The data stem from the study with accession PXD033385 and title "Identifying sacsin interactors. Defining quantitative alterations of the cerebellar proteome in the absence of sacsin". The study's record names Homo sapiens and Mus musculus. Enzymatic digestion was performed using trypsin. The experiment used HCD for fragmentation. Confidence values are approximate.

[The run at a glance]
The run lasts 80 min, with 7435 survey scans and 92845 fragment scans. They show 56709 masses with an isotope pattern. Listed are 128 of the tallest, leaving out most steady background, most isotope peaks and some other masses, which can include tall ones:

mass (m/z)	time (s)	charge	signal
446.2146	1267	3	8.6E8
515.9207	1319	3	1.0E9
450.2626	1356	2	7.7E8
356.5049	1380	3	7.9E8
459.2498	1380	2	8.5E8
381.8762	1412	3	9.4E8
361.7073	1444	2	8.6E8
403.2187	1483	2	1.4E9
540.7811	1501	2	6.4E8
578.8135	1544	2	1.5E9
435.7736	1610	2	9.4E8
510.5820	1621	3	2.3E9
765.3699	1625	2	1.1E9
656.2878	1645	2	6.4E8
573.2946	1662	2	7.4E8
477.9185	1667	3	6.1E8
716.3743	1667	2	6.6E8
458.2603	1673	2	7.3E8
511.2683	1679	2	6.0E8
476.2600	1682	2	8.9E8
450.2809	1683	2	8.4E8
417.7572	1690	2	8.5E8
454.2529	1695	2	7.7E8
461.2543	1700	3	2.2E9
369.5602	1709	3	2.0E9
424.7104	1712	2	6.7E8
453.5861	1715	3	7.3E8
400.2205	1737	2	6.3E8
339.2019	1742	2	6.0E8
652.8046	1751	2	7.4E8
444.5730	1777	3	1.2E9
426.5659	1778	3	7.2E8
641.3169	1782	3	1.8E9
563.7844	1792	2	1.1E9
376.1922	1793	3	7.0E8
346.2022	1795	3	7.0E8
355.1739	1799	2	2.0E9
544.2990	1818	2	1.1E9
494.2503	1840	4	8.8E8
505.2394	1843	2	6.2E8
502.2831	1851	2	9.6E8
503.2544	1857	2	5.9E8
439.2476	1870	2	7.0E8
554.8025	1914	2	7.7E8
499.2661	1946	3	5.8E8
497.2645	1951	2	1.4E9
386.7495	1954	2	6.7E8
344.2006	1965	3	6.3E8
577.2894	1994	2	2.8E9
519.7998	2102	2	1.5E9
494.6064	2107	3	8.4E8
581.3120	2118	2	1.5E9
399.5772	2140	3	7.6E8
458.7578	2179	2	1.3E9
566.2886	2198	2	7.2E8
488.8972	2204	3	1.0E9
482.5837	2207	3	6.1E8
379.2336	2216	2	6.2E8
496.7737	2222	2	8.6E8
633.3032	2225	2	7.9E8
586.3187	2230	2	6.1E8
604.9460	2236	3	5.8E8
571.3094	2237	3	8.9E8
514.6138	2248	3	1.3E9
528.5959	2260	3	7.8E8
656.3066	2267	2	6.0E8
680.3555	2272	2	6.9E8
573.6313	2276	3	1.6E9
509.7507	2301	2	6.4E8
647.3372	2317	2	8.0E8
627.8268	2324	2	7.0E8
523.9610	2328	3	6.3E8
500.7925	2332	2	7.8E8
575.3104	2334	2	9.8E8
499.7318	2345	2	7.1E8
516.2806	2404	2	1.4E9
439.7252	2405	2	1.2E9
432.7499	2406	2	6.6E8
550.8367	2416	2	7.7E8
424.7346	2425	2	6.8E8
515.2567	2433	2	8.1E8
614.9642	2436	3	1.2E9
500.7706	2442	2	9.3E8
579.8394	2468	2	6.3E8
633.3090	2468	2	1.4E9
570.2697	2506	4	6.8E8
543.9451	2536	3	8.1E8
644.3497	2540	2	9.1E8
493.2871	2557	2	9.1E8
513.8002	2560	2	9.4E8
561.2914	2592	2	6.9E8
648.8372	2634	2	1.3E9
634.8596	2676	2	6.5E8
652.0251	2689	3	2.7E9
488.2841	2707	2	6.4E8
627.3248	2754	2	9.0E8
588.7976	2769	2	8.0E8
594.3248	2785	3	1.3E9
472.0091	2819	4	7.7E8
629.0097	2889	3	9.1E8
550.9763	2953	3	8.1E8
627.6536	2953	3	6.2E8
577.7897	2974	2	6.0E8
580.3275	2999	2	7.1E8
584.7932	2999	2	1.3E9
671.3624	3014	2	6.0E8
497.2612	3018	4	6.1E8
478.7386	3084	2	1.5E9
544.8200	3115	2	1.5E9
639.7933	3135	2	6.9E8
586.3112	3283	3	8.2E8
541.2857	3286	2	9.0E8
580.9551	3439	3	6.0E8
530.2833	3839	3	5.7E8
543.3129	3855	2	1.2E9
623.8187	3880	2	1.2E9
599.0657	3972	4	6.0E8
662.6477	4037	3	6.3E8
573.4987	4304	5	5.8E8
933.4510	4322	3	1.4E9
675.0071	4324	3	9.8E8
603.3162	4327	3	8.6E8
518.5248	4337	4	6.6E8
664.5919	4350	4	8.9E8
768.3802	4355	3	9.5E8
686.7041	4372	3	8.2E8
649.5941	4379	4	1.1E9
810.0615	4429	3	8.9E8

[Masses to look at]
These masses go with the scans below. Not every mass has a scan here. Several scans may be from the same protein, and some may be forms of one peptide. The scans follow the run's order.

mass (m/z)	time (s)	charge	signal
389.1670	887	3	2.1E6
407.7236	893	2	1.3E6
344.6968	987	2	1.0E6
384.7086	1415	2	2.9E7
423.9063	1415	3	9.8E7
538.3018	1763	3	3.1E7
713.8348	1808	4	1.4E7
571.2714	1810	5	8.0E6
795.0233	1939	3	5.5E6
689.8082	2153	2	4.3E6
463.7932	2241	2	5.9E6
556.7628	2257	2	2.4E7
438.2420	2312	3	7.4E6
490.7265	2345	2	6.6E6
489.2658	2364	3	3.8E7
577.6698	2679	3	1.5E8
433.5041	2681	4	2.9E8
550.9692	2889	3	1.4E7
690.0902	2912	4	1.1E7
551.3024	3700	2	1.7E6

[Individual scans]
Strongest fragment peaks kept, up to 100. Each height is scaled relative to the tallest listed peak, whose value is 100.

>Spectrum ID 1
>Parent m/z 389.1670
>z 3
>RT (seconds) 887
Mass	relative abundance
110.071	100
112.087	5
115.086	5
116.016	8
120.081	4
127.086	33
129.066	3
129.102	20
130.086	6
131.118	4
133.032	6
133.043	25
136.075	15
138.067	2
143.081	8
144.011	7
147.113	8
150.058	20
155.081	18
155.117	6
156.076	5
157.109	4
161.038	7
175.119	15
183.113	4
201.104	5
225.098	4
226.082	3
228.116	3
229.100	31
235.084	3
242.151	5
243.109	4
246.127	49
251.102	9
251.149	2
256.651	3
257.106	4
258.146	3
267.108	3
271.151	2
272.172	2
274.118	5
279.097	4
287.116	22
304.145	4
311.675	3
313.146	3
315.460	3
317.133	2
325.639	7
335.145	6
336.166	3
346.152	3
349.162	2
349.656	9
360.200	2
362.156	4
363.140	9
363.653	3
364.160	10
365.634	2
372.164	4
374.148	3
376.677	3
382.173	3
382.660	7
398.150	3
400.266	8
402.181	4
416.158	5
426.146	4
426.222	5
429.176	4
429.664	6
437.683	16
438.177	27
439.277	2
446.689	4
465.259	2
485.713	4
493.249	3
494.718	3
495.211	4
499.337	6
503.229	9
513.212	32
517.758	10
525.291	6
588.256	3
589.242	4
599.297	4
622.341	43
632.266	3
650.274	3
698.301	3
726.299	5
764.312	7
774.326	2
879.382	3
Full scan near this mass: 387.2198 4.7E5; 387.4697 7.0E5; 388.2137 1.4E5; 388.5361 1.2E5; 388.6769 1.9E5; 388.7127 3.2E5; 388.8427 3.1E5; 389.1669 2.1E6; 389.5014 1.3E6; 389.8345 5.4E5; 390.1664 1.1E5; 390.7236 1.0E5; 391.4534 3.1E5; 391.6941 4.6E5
Leading candidate: C(cam)LQNHPEHM
Chance of being right: 99%
Also possible: none found
Peak identities:
* 110.071 = imm H
* 246.127 = a2
* 513.212 = y4
* 438.177 = y7-NH3^2+
* 133.043 = a1
* 287.116 = y2
* 150.058 = y1
* 437.683 = y7-H2O^2+
* 364.160 = int(HPE)
* 503.229 = y8^2+
* 382.660 = y6^2+
* 325.639 = y5^2+
* 764.312 = y6
* 242.151 = int(LQ)
* 416.158 = y3
* 274.118 = b2
* 257.106 = y4^2+
* 446.689 = y7^2+
* 243.109 = int(QN)
* 402.181 = b3
* 267.108 = int(EH)
* 650.274 = y5
* 398.150 = y3-H2O
* 374.148 = y6-NH3^2+
* 346.152 = int(HPE-H2O)
* 879.382 = b7
* 493.249 = int(LQNH)
* 632.266 = y5-H2O
* 494.718 = y8-NH3^2+
* 349.162 = int(NHP)

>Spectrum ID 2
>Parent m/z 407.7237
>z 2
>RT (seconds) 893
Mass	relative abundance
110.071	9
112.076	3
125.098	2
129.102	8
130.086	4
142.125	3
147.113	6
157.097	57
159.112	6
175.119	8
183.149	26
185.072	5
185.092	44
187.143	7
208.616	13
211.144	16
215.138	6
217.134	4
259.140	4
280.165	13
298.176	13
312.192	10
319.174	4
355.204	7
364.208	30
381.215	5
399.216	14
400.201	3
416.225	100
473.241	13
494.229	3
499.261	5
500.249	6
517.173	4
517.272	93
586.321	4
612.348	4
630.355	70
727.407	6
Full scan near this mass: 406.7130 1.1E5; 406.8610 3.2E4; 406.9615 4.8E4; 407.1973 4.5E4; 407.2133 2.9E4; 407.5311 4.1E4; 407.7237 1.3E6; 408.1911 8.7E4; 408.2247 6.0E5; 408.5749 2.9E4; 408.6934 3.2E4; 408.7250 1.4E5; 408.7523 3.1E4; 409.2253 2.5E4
Leading candidate: SPITPGSR
Chance of being right: 99%
Also possible: none found
Peak identities:
* 416.225 = y4
* 517.272 = y5
* 630.355 = y6
* 157.097 = a2
* 185.092 = b2
* 364.208 = y7^2+
* 183.149 = int(PI-CO)
* 211.144 = int(PI)
* 298.176 = b3
* 280.165 = b3-H2O
* 208.616 = y4^2+
* 312.192 = int(PIT)
* 175.119 = y1
* 355.204 = y7-H2O^2+
* 187.143 = int(IT-CO)
* 727.407 = y7
* 215.138 = int(IT)
* 500.249 = y5-NH3
* 499.261 = y5-H2O
* 381.215 = b4-H2O
* 319.174 = y3
* 259.140 = y5^2+
* 612.348 = y6-H2O

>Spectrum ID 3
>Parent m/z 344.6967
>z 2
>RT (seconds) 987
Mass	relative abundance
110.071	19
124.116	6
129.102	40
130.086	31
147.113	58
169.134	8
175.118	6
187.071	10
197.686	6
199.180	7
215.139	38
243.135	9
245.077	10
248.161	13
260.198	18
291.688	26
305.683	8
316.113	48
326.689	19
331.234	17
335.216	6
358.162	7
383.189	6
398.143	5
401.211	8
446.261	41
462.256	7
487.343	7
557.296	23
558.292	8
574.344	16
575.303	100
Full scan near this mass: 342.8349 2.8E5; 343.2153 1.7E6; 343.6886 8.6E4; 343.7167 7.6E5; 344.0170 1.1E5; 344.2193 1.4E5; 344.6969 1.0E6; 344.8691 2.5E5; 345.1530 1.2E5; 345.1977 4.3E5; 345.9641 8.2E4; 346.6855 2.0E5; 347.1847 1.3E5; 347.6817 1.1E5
Leading candidate: ELAVGSL
Chance of being right: 75%
Also possible: other (prob. 25%)
Peak identities:
* 446.261 = y5
* 215.139 = a2
* 557.296 = b6
* 243.135 = b2

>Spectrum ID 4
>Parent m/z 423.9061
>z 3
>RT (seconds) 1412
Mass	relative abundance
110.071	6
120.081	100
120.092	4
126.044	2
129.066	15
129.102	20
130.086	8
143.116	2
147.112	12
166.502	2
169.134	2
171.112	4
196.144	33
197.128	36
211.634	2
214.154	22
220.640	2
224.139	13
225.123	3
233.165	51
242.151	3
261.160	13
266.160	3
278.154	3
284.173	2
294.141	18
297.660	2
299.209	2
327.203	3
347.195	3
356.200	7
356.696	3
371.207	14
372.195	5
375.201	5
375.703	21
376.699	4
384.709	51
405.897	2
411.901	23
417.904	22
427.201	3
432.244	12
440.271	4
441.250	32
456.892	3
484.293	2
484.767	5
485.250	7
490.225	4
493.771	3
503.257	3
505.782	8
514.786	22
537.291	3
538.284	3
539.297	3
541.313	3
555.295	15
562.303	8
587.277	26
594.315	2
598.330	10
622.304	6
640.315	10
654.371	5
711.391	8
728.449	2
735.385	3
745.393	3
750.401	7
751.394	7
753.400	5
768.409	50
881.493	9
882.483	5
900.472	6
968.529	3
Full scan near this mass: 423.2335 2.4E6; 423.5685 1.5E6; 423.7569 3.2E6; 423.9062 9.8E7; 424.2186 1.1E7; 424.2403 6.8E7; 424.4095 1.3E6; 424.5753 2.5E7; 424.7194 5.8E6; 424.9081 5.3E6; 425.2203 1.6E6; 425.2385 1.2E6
Leading candidate: QLFLGGVDRHK
Chance of being right: 50%
Also possible: QIFLGGVDRHK (prob. 50%)
Mass alone cannot separate the I and L versions.
Peak identities (best match):
* 120.081 = imm F
* 384.709 = y7^2+
* 233.165 = int(LF-CO)
* 768.409 = y7
* 441.250 = y8^2+
* 214.154 = a2
* 417.904 = p-H2O^3+
* 514.786 = y9^2+
* 375.703 = y7-H2O^2+
* 129.102 = y1-H2O
* 555.295 = y4
* 371.207 = b3-H2O
* 224.139 = b2-H2O
* 261.160 = int(LF)
* 147.112 = y1
* 432.244 = y8-H2O^2+
* 598.330 = b6-H2O
* 881.493 = y8
* 711.391 = y6
* 505.782 = y9-H2O^2+
* 562.303 = b10^2+
* 130.086 = y1-NH3
* 750.401 = y7-H2O
* 751.394 = y7-NH3
* 356.200 = y6^2+
* 110.071 = imm H
* 372.195 = b3-NH3
* 484.767 = b9-H2O^2+
* 375.201 = int(FLGG)
* 654.371 = y5
* 440.271 = y3
* 171.112 = int(LG)
* 266.160 = y2-H2O
* 541.313 = b5-H2O
* 347.195 = y6-H2O^2+
* 225.123 = b2-NH3
* 242.151 = b2
* 278.154 = y4^2+
* 968.529 = b9-H2O
* 537.291 = y4-H2O
* 493.771 = b9^2+
* 327.203 = int(LGGV)
* 220.640 = y3^2+
* 284.173 = y2
* 484.293 = b4-H2O
* 143.116 = int(LG-CO)

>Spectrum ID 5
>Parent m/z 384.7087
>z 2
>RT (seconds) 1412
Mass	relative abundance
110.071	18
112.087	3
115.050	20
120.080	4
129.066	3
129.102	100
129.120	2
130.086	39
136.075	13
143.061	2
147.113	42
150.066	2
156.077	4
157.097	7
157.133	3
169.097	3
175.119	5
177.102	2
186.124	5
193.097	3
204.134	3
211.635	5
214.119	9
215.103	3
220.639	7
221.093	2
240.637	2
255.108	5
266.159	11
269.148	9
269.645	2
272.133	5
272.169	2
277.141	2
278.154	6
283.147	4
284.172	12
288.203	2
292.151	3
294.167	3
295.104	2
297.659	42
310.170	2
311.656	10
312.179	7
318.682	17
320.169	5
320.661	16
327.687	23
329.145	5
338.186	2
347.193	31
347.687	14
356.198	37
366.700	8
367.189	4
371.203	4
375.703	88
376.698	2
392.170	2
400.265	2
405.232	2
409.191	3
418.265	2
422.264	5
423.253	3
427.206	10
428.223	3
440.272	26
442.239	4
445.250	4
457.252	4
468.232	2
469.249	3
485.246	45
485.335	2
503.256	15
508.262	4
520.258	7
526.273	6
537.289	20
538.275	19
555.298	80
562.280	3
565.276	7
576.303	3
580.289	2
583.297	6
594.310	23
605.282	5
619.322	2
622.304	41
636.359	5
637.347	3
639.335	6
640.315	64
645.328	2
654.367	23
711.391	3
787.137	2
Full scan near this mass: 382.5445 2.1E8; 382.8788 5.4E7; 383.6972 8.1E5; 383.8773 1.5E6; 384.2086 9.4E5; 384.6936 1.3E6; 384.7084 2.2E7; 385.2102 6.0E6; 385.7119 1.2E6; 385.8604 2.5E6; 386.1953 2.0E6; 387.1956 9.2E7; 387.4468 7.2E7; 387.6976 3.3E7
Leading candidate: GGVDRHK
Chance of being right: 99%
Also possible: none found
Peak identities:
* 129.102 = y1-H2O
* 375.703 = p-H2O^2+
* 555.298 = y4
* 485.246 = b5
* 147.113 = y1
* 622.304 = b6
* 130.086 = y1-NH3
* 356.198 = y6^2+
* 347.193 = y6-H2O^2+
* 440.272 = y3
* 594.310 = a6
* 327.687 = y5^2+
* 654.367 = y5
* 115.050 = b2
* 537.289 = y4-H2O
* 538.275 = y4-NH3
* 110.071 = imm H
* 318.682 = y5-H2O^2+
* 347.687 = y6-NH3^2+
* 284.172 = y2
* 266.159 = y2-H2O
* 311.656 = b6^2+
* 214.119 = b3
* 269.148 = y4-H2O^2+
* 157.097 = int(GV)
* 278.154 = y4^2+
* 422.264 = y3-H2O
* 272.133 = int(DR)
* 329.145 = b4
* 605.282 = b6-NH3
* 636.359 = y5-H2O
* 186.124 = a3
* 457.252 = a5
* 508.262 = int(VDRH)
* 371.203 = int(VDR)
* 215.103 = int(VD)
* 711.391 = y6
* 409.191 = int(DRH)
* 428.223 = int(GVDR)
* 112.087 = imm R-NH3
* 637.347 = y5-NH3
* 294.167 = int(RH)

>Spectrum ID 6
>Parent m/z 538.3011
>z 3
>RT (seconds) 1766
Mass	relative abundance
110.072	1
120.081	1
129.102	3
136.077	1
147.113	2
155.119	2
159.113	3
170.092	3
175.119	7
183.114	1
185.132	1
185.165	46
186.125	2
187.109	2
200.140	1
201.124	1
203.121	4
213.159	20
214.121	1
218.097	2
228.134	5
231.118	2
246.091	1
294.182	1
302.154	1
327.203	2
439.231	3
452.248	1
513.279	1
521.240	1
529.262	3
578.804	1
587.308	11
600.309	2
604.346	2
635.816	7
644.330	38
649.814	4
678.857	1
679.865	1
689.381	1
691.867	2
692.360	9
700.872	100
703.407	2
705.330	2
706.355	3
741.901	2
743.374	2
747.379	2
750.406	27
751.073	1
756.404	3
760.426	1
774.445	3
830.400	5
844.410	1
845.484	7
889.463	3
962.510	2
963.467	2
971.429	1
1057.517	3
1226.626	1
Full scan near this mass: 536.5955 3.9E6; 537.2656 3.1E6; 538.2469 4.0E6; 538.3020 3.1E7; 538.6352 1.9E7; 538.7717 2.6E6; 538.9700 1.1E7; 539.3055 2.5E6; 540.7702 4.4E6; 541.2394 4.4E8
Leading candidate: IVINVGGVRHETYR
Chance of being right: 99%
Also possible: none found
Peak identities:
* 700.872 = y12^2+
* 185.165 = a2
* 644.330 = y11^2+
* 750.406 = y13^2+
* 213.159 = b2
* 587.308 = y10^2+
* 692.360 = y12-NH3^2+
* 175.119 = y1
* 635.816 = y11-NH3^2+
* 228.134 = int(IN)
* 529.262 = y9-NH3^2+
* 1057.517 = y9-NH3
* 439.231 = y3
* 705.330 = y5
* 327.203 = int(VIN)
* 691.867 = y12-H2O^2+
* 136.077 = imm Y
* 200.140 = int(IN-CO)
* 844.410 = y6-NH3
* 110.072 = imm H

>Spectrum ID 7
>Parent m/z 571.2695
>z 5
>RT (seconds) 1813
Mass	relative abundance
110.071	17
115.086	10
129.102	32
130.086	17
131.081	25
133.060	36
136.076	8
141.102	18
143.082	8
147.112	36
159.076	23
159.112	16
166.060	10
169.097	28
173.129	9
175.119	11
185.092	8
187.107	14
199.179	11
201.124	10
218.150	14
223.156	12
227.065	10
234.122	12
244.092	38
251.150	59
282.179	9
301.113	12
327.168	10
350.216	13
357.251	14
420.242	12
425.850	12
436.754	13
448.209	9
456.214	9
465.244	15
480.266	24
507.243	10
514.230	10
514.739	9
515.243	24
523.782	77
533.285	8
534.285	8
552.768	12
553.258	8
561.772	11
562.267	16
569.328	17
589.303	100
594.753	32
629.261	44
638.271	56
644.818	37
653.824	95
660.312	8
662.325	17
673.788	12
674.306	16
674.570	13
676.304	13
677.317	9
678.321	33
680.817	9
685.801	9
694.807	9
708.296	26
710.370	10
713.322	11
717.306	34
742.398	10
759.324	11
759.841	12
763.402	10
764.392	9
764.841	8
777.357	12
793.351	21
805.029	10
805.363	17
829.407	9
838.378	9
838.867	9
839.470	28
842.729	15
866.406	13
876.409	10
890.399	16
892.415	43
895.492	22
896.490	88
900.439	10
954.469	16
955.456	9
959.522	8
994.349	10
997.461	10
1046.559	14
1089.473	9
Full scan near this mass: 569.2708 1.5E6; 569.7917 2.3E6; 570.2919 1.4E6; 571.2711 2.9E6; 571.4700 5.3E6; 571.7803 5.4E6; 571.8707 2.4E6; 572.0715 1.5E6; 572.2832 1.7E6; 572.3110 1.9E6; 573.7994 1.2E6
Leading candidate: ASPALGSGHHDGSGDSLEMSSLDRAQAAK
Chance of being right: 90%
Also possible: none found
Peak identities:
* 589.303 = y11^2+
* 653.824 = y12^2+
* 523.782 = y10^2+
* 644.818 = y12-H2O^2+
* 147.112 = y1
* 717.306 = b16^2+
* 129.102 = y1-H2O
* 708.296 = b16-H2O^2+
* 131.081 = a2
* 480.266 = y9^2+
* 159.076 = b2
* 110.071 = imm H
* 805.363 = y24^3+ 13C
* 130.086 = y1-NH3
* 842.729 = y25^3+
* 1046.559 = y10
* 218.150 = y2
* 866.406 = y26^3+
* 436.754 = y8^2+
* 673.788 = b15^2+
* 805.029 = y24^3+
* 201.124 = y2-NH3
* 327.168 = b4
* 710.370 = y13^2+
* 282.179 = int(PAL)
* 838.378 = b18^2+
* 764.841 = b17-H2O^2+
* 959.522 = y9
Further peaks fit a co-eluting peptide: DQGPTAPDPLK [z=2] - b2 244.092, b3 301.113, y3 357.251, y5 569.328, y9 895.492

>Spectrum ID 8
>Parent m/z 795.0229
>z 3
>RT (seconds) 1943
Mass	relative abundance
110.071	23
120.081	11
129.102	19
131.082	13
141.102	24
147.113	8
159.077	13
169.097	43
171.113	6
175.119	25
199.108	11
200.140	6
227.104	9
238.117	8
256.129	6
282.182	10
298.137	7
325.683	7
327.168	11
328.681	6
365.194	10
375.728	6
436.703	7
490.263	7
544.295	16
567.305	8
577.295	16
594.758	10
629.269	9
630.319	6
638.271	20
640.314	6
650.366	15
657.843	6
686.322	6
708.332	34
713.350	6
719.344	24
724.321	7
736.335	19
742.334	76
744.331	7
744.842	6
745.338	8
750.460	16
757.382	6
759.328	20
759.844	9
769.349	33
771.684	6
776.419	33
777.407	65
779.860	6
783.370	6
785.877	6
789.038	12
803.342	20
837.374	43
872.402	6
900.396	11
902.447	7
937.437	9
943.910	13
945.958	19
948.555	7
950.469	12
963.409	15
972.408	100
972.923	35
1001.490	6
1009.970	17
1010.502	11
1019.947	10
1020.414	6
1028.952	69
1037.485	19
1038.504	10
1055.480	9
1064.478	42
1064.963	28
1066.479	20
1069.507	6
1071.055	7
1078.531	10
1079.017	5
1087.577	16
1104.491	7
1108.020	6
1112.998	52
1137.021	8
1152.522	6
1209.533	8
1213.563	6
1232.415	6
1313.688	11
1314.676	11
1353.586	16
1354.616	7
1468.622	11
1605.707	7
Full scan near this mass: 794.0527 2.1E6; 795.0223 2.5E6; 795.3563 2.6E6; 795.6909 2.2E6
Relative to scan 7, the neutral mass is about 469.26 Da lighter. The peaks in common include that scan's b2 and b4. Shifted by that mass: that scan's y9 to 490.263 (y4 here), y10 to 577.295 (y5 here).
Leading candidate: ASPALGSGHHDGSGDSLEMSSLDR
Chance of being right: 99%
Also possible: none found
Peak identities:
* 972.408 = y19^2+
* 742.334 = y22^3+
* 1028.952 = y20^2+
* 1112.998 = y22^2+
* 837.374 = y7
* 1064.478 = y21^2+
* 708.332 = y6
* 175.119 = y1
* 110.071 = imm H
* 803.342 = y15^2+
* 1037.485 = y9
* 577.295 = y5
* 1353.586 = y13
* 963.409 = y19-H2O^2+
* 159.077 = b2
* 943.910 = y18^2+
* 131.082 = a2
* 950.469 = y8
* 327.168 = b4
* 900.396 = y17^2+
* 1468.622 = y14
* 1019.947 = y20-H2O^2+
* 282.182 = int(PAL)
* 1055.480 = y21-H2O^2+
* 1209.533 = y11
* 238.117 = b3-H2O
* 490.263 = y4
* 1605.707 = y15
* 1104.491 = y22-NH3^2+
* 1152.522 = y10
* 256.129 = b3

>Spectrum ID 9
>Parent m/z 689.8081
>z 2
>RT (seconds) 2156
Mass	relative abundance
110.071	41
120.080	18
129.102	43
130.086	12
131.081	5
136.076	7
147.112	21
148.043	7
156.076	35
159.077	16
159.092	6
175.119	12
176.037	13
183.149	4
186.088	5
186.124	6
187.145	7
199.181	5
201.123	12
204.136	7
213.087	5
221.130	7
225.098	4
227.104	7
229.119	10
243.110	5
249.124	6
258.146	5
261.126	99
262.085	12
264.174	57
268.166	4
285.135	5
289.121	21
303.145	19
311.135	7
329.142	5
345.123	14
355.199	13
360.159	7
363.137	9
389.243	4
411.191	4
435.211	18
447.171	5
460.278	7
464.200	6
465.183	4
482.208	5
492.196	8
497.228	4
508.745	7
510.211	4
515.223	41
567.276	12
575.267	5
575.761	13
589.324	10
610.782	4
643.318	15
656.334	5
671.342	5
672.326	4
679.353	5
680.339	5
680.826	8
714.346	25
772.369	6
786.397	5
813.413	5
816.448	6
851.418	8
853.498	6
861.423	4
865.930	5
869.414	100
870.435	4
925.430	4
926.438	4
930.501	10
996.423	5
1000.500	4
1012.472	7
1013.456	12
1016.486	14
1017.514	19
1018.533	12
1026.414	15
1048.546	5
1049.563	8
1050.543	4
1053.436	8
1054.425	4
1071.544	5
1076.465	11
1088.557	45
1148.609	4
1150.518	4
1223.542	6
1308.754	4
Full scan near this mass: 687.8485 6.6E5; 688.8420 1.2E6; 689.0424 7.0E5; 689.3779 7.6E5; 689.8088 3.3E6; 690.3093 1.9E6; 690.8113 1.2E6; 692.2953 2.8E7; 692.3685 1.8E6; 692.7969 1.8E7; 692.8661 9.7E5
Leading candidate: TGCTFPEKPDFH
Chance of being right: 99%
Also possible: none found
Peak identities:
* 869.414 = y7
* 110.071 = imm H
* 515.223 = y4
* 156.076 = y1
* 714.346 = int(PEKPDF)
* 303.145 = y2
* 435.211 = y7^2+
* 120.080 = imm F
* 159.077 = b2
* 643.318 = y5
* 1016.486 = y8
* 345.123 = b4-H2O
* 355.199 = int(PEK)
* 262.085 = b3
* 567.276 = int(PEKPD)
* 1076.465 = b10
* 363.137 = b4
* 492.196 = b5-H2O
* 508.745 = y8^2+
* 772.369 = y6
* 1223.542 = b11
* 131.081 = a2
* 285.135 = y2-H2O
* 610.782 = y10^2+

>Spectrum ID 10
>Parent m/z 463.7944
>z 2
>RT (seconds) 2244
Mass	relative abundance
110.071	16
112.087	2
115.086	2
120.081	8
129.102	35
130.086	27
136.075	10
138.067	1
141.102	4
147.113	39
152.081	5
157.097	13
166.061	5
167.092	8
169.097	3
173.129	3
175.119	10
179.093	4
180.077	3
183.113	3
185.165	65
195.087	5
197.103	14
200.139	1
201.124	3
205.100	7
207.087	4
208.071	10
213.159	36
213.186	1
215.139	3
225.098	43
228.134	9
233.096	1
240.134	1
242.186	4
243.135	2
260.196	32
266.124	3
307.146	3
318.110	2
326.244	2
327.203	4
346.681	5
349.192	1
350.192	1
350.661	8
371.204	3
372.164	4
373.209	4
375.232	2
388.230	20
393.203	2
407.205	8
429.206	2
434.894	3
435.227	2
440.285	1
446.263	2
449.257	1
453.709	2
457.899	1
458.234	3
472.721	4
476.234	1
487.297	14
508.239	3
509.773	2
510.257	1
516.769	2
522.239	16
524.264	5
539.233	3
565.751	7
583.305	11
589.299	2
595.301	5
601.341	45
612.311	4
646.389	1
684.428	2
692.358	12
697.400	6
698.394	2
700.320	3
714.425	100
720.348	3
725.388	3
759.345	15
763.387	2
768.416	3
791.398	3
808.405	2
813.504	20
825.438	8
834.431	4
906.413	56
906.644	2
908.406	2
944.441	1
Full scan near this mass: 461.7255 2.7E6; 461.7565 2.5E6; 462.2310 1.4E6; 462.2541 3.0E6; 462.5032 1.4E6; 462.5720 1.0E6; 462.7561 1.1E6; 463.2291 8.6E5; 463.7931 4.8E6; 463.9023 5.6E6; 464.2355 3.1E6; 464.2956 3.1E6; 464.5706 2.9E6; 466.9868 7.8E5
Leading candidate: IVINVGGVR
Chance of being right: 99%
Also possible: none found
Peak identities:
* 714.425 = y7
* 185.165 = a2
* 601.341 = y6
* 213.159 = b2
* 388.230 = y4
* 487.297 = y5
* 175.119 = y1
* 697.400 = y7-NH3
* 327.203 = int(VIN)
* 371.204 = y4-NH3
* 112.087 = imm R-NH3
* 326.244 = b3
* 440.285 = b4
Further peaks fit a co-eluting peptide: SHFGRDLMADLK [z=3] - y1 147.113, b2 225.098, y2 260.196, b3 372.164, y4 446.263, b6 700.320, b8 944.441

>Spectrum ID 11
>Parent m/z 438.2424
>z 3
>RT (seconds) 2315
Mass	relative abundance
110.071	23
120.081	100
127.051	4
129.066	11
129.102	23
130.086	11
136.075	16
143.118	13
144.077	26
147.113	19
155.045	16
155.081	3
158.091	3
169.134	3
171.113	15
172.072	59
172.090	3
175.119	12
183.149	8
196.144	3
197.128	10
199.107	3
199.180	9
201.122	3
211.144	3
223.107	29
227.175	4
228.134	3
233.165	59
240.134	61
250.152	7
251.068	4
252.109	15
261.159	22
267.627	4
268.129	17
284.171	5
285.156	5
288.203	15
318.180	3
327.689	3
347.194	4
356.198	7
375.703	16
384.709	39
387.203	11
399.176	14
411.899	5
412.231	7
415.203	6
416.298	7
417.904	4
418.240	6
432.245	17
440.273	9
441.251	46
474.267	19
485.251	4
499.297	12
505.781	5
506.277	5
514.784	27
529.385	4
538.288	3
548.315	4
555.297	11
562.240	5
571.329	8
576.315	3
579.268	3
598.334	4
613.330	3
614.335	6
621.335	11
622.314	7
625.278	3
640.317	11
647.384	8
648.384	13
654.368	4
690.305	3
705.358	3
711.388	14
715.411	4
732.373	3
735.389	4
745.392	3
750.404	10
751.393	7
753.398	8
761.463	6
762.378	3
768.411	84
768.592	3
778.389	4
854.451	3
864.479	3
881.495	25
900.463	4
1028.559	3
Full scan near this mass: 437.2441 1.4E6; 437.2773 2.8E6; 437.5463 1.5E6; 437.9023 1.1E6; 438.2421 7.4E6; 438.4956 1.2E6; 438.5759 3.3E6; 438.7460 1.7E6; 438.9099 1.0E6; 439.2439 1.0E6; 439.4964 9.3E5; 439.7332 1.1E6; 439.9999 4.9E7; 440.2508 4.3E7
Leading candidate: (carb)-QLFLGGVDRHK
Chance of being right: 45%
Also possible: (carb)-QIFLGGVDRHK (prob. 45%); other (prob. 10%)
Mass alone cannot separate the I and L versions.
Peak identities (best match):
* 120.081 = imm F
* 768.411 = y7
* 172.072 = b1
* 233.165 = int(LF-CO)
* 441.251 = y8^2+
* 384.709 = y7^2+
* 514.784 = y9^2+
* 144.077 = a1
* 881.495 = y8
* 110.071 = imm H
* 129.102 = y1-H2O
* 261.159 = int(LF)
* 147.113 = y1
* 268.129 = b2-NH3
* 375.703 = y7-H2O^2+
* 171.113 = int(LG)
* 711.388 = y6
* 143.118 = int(LG-CO)
* 555.297 = y4
* 130.086 = y1-NH3
* 750.404 = y7-H2O
* 440.273 = y3
* 571.329 = y10^2+
* 356.198 = y6^2+
* 505.781 = y9-H2O^2+
* 506.277 = b9-H2O^2+
* 285.156 = b2
* 284.171 = y2
* 347.194 = y6-H2O^2+
* 654.368 = y5
* 318.180 = int(FLG)
* 1028.559 = y9
* 228.134 = int(LGG)
* 327.689 = y5^2+

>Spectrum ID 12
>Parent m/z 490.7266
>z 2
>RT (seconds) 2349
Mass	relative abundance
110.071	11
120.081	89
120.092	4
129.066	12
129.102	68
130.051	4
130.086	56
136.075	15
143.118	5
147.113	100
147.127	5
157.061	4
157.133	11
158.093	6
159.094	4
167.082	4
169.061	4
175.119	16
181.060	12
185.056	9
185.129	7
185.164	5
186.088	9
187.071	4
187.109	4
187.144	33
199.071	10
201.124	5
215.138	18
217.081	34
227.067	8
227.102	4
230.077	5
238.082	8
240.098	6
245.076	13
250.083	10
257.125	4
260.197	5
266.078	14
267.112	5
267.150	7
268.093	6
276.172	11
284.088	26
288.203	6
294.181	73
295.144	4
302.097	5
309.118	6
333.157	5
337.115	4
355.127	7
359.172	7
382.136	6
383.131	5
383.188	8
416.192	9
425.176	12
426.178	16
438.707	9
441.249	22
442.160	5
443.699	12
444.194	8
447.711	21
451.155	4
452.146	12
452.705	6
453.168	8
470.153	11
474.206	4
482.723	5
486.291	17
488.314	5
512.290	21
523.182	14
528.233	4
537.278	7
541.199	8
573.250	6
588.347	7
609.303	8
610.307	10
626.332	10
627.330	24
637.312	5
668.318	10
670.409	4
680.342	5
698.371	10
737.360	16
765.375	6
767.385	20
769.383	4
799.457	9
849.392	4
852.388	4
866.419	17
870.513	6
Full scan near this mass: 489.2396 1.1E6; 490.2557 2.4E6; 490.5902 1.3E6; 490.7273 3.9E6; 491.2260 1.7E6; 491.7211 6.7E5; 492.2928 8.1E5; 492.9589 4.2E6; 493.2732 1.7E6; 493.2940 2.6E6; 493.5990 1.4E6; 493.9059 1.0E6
Leading candidate: no confident match

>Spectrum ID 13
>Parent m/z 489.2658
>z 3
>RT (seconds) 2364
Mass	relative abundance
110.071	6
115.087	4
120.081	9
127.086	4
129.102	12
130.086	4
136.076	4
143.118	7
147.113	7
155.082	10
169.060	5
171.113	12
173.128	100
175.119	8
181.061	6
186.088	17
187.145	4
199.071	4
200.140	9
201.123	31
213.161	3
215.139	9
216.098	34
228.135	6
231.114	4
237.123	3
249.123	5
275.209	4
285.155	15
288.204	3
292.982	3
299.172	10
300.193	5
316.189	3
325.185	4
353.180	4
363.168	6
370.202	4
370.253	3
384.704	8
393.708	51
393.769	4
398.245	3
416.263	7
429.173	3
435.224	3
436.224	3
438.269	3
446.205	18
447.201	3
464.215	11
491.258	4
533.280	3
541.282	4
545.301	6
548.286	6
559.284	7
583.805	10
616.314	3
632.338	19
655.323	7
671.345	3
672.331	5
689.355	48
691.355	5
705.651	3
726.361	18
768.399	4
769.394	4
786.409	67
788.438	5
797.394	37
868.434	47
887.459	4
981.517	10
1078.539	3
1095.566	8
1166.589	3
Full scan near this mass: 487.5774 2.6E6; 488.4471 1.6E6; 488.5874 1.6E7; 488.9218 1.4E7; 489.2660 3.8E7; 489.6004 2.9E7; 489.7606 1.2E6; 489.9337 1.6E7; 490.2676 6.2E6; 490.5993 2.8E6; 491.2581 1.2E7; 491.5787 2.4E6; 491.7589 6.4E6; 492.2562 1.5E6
Leading candidate: SLVANLAAANCYKK
Chance of being right: 99%
Also possible: none found
Peak identities:
* 173.128 = a2
* 868.434 = y8
* 797.394 = y7
* 201.123 = b2
* 726.361 = y6
* 285.155 = int(VAN)
* 129.102 = y1-H2O
* 981.517 = y9
* 583.805 = y11^2+
* 299.172 = int(ANL)
* 1095.566 = y10
* 655.323 = y5
* 147.113 = y1
* 548.286 = y10^2+
* 300.193 = b3
* 541.282 = y4
* 130.086 = y1-NH3
* 136.076 = imm Y
* 491.258 = y9^2+
* 275.209 = y2
* 1078.539 = y10-NH3
* 1166.589 = y11
* 438.269 = y3

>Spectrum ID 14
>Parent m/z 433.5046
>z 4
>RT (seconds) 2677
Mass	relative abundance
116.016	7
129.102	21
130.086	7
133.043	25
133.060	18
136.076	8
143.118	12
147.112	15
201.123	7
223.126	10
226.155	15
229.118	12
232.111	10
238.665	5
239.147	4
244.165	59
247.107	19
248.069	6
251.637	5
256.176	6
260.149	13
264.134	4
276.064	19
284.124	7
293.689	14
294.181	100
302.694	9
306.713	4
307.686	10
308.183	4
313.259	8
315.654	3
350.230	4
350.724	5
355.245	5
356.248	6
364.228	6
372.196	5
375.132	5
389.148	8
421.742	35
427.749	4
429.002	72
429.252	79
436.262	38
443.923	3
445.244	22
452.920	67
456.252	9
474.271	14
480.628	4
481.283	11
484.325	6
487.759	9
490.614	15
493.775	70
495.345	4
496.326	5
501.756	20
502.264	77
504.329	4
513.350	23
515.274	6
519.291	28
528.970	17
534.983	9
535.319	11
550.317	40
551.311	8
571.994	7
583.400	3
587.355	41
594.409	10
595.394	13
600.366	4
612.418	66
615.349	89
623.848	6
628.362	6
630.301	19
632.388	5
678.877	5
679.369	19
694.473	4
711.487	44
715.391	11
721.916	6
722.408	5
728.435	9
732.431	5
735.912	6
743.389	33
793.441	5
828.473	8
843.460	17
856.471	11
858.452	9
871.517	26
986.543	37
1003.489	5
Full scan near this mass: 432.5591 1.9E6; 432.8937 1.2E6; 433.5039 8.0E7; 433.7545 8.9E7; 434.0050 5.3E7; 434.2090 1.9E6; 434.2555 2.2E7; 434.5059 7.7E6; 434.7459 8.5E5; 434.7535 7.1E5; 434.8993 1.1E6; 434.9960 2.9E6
Leading candidate: QYK(me3)GIIDC(cam)VVRIPK
Chance of being right: 85%
Also possible: other (prob. 15%)
Peak identities:
* 615.349 = b5-NH3
* 429.252 = p-NH3^4+
* 502.264 = b4-NH3
* 429.002 = p-H2O^4+
* 493.775 = y8^2+
* 612.418 = y5
* 244.165 = y2
* 711.487 = y6
* 550.317 = y9^2+
* 436.262 = y7^2+
* 986.543 = y8
* 421.742 = b7-H2O^2+
* 519.291 = b4
* 871.517 = y7
* 133.043 = imm C(cam)
* 513.350 = y4
* 445.244 = b3-NH3
* 129.102 = y1-H2O
* 501.756 = b8-H2O^2+
* 679.369 = b11-NH3^2+
* 276.064 = int(DC(cam))
* 843.460 = b7-NH3
* 528.970 = b13^3+
* 226.155 = y2-H2O
* 147.112 = y1
* 260.149 = b4^2+
* 595.394 = y5-NH3
* 229.118 = int(ID)
* 535.319 = y13^3+ 13C
* 223.126 = b3-NH3^2+
* 307.686 = b5-H2O^2+
* 534.983 = y13^3+
* 728.435 = b6-NH3
* 136.076 = imm Y
* 389.148 = int(IDC(cam))
* 201.123 = int(ID-CO)
* 130.086 = y1-NH3
* 356.248 = y6^2+
* 515.274 = int(C(cam)VVR)
* 735.912 = b12-NH3^2+
* 364.228 = b6-H2O^2+
* 256.176 = int(VR)
* 248.069 = int(DC(cam)-CO)
* 375.132 = int(DC(cam)V)
* 355.245 = int(VVR)
* 251.637 = b4-NH3^2+
* 496.326 = y4-NH3
* 1003.489 = b8-NH3
* 678.877 = b11-H2O^2+
* 264.134 = a2
* 480.628 = y12^3+
* 306.713 = y5^2+
* 427.749 = y7-NH3^2+

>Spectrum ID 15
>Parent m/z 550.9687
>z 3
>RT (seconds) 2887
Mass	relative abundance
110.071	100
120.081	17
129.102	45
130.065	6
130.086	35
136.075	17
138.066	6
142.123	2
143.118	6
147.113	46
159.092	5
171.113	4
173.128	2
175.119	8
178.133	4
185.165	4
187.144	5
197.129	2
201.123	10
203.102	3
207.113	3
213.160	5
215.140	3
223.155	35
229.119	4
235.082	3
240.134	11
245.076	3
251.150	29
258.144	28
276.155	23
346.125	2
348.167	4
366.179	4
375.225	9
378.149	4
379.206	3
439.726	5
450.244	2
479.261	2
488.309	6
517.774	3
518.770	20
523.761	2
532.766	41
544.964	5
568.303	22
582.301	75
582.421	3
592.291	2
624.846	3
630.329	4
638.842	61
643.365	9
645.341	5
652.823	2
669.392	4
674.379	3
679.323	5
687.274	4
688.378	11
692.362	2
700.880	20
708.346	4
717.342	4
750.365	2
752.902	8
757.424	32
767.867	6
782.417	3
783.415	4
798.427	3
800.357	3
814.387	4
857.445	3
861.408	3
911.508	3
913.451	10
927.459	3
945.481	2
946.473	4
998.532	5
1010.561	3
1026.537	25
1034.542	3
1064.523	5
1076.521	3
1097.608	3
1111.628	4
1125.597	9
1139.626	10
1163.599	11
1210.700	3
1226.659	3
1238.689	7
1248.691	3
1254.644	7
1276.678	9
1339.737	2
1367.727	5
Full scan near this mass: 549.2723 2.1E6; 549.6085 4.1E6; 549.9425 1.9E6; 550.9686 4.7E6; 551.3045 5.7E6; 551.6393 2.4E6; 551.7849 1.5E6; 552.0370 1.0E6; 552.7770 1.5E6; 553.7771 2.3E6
Leading candidate: HLDLERNWVLVEK
Chance of being right: 99%
Also possible: none found
Peak identities:
* 110.071 = imm H
* 582.301 = b9^2+
* 638.842 = b10^2+
* 147.113 = y1
* 129.102 = y1-H2O
* 532.766 = b8^2+
* 223.155 = a2
* 130.086 = y1-NH3
* 757.424 = y12^2+
* 251.150 = b2
* 258.144 = y2-H2O
* 276.155 = y2
* 700.880 = y11^2+
* 240.134 = b4^2+
* 688.378 = b11^2+
* 1163.599 = b9
* 201.123 = int(LD-CO)
* 375.225 = y3
* 1276.678 = b10
* 643.365 = y10^2+
* 752.902 = b12^2+
* 488.309 = y4
* 439.726 = b7^2+
* 1064.523 = b8
* 159.092 = imm W
* 213.160 = int(VL)
* 544.964 = p-H2O^3+
* 366.179 = b3
* 185.165 = int(VL-CO)
* 348.167 = b3-H2O
* 229.119 = int(LD)
* 630.329 = b10-NH3^2+
* 1248.691 = a10
* 692.362 = y11-NH3^2+
* 523.761 = b8-H2O^2+
* 479.261 = b4

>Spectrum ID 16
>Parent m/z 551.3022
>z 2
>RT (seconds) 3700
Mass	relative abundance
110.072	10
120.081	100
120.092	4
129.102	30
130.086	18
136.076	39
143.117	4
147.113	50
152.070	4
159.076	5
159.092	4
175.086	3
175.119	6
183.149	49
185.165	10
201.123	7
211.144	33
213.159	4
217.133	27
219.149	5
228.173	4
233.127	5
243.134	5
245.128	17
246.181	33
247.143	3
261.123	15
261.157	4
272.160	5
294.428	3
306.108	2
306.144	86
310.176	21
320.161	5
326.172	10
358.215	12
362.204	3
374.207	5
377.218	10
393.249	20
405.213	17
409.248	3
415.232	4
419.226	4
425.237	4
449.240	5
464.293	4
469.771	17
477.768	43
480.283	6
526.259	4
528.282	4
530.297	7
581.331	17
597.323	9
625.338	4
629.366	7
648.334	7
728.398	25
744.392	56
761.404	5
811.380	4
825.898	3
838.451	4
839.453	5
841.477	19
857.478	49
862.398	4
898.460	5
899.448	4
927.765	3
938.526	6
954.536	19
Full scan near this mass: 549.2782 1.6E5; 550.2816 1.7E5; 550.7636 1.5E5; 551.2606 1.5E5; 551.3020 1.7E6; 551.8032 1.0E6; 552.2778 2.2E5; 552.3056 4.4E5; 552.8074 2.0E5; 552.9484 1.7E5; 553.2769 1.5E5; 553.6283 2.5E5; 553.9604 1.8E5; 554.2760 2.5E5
Leading candidate: FP(ox)LFTAVYK
Chance of being right: 50%
Also possible: other (prob. 50%)
Peak identities:
* 120.081 = imm F
* 147.113 = y1
* 477.768 = y8^2+
* 136.076 = imm Y
* 129.102 = y1-H2O
* 728.398 = y6
* 310.176 = y2
* 841.477 = y7
* 954.536 = y8
* 130.086 = y1-NH3
* 581.331 = y5
* 261.123 = b2
* 480.283 = y4
* 320.161 = int(FTA)
* 374.207 = b3
* 272.160 = int(TAV)
* 233.127 = a2
* 419.226 = int(FTAV)
* 409.248 = y3
* 362.204 = int(LFT)

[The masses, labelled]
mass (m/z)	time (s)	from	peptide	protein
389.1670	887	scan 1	C(cam)LQNHPEHM	Gpd1
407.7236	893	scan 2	SPITPGSR	Kcnc3
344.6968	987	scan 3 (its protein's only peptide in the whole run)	ELAVGSL (uncertain)	NUP98, if the peptide is right (rests on one peptide)
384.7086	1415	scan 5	GGVDRHK	Slc25a4
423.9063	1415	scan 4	QLFLGGVDRHK (I or L uncertain)	Slc25a4
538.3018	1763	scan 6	IVINVGGVRHETYR	Kcnc3
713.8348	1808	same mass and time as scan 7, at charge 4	ASPALGSGHHDGSGDSLEMSSLDRAQAAK	Tomm70
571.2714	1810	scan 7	ASPALGSGHHDGSGDSLEMSSLDRAQAAK	Tomm70
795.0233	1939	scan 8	ASPALGSGHHDGSGDSLEMSSLDR	Tomm70
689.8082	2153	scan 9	TGCTFPEKPDFH	Adk
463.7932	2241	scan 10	IVINVGGVR	Kcnc3
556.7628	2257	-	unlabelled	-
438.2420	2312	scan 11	(carb)-QLFLGGVDRHK (I or L uncertain)	Slc25a4
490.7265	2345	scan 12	unlabelled	-
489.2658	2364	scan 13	SLVANLAAANCYKK	Adk
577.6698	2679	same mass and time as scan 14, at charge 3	QYK(me3)GIIDC(cam)VVRIPK	Slc25a4 (or a close relative)
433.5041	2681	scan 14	QYK(me3)GIIDC(cam)VVRIPK	Slc25a4 (or a close relative)
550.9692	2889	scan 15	HLDLERNWVLVEK	Adk
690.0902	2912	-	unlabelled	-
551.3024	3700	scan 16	FP(ox)LFTAVYK (uncertain)	Gpd1, if the peptide is right

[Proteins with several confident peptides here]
- Scans 2, 6 and 10: 3 peptides of Voltage-gated potassium channel KCNC3 (Kcnc3, Q63959). These scans cover residues 92-105 and 692-699 of its 769 residues.
- Scans 4, 5, 11 and 14: 3 peptides of ADP/ATP translocase 1 (Slc25a4, P48962). These scans cover residues 50-63 and 97-107 of its 298 residues. 1 of the peptides could also come from a close relative.
- Scans 7 and 8: 2 peptides of Mitochondrial import receptor subunit TOM70 (Tomm70, Q9CZW5). These scans cover residues 93-121 of its 611 residues.
- Scans 9, 13 and 15: 3 peptides of Adenosine kinase (Adk, P55264). These scans cover residues 149-162, 165-177 and 350-361 of its 361 residues.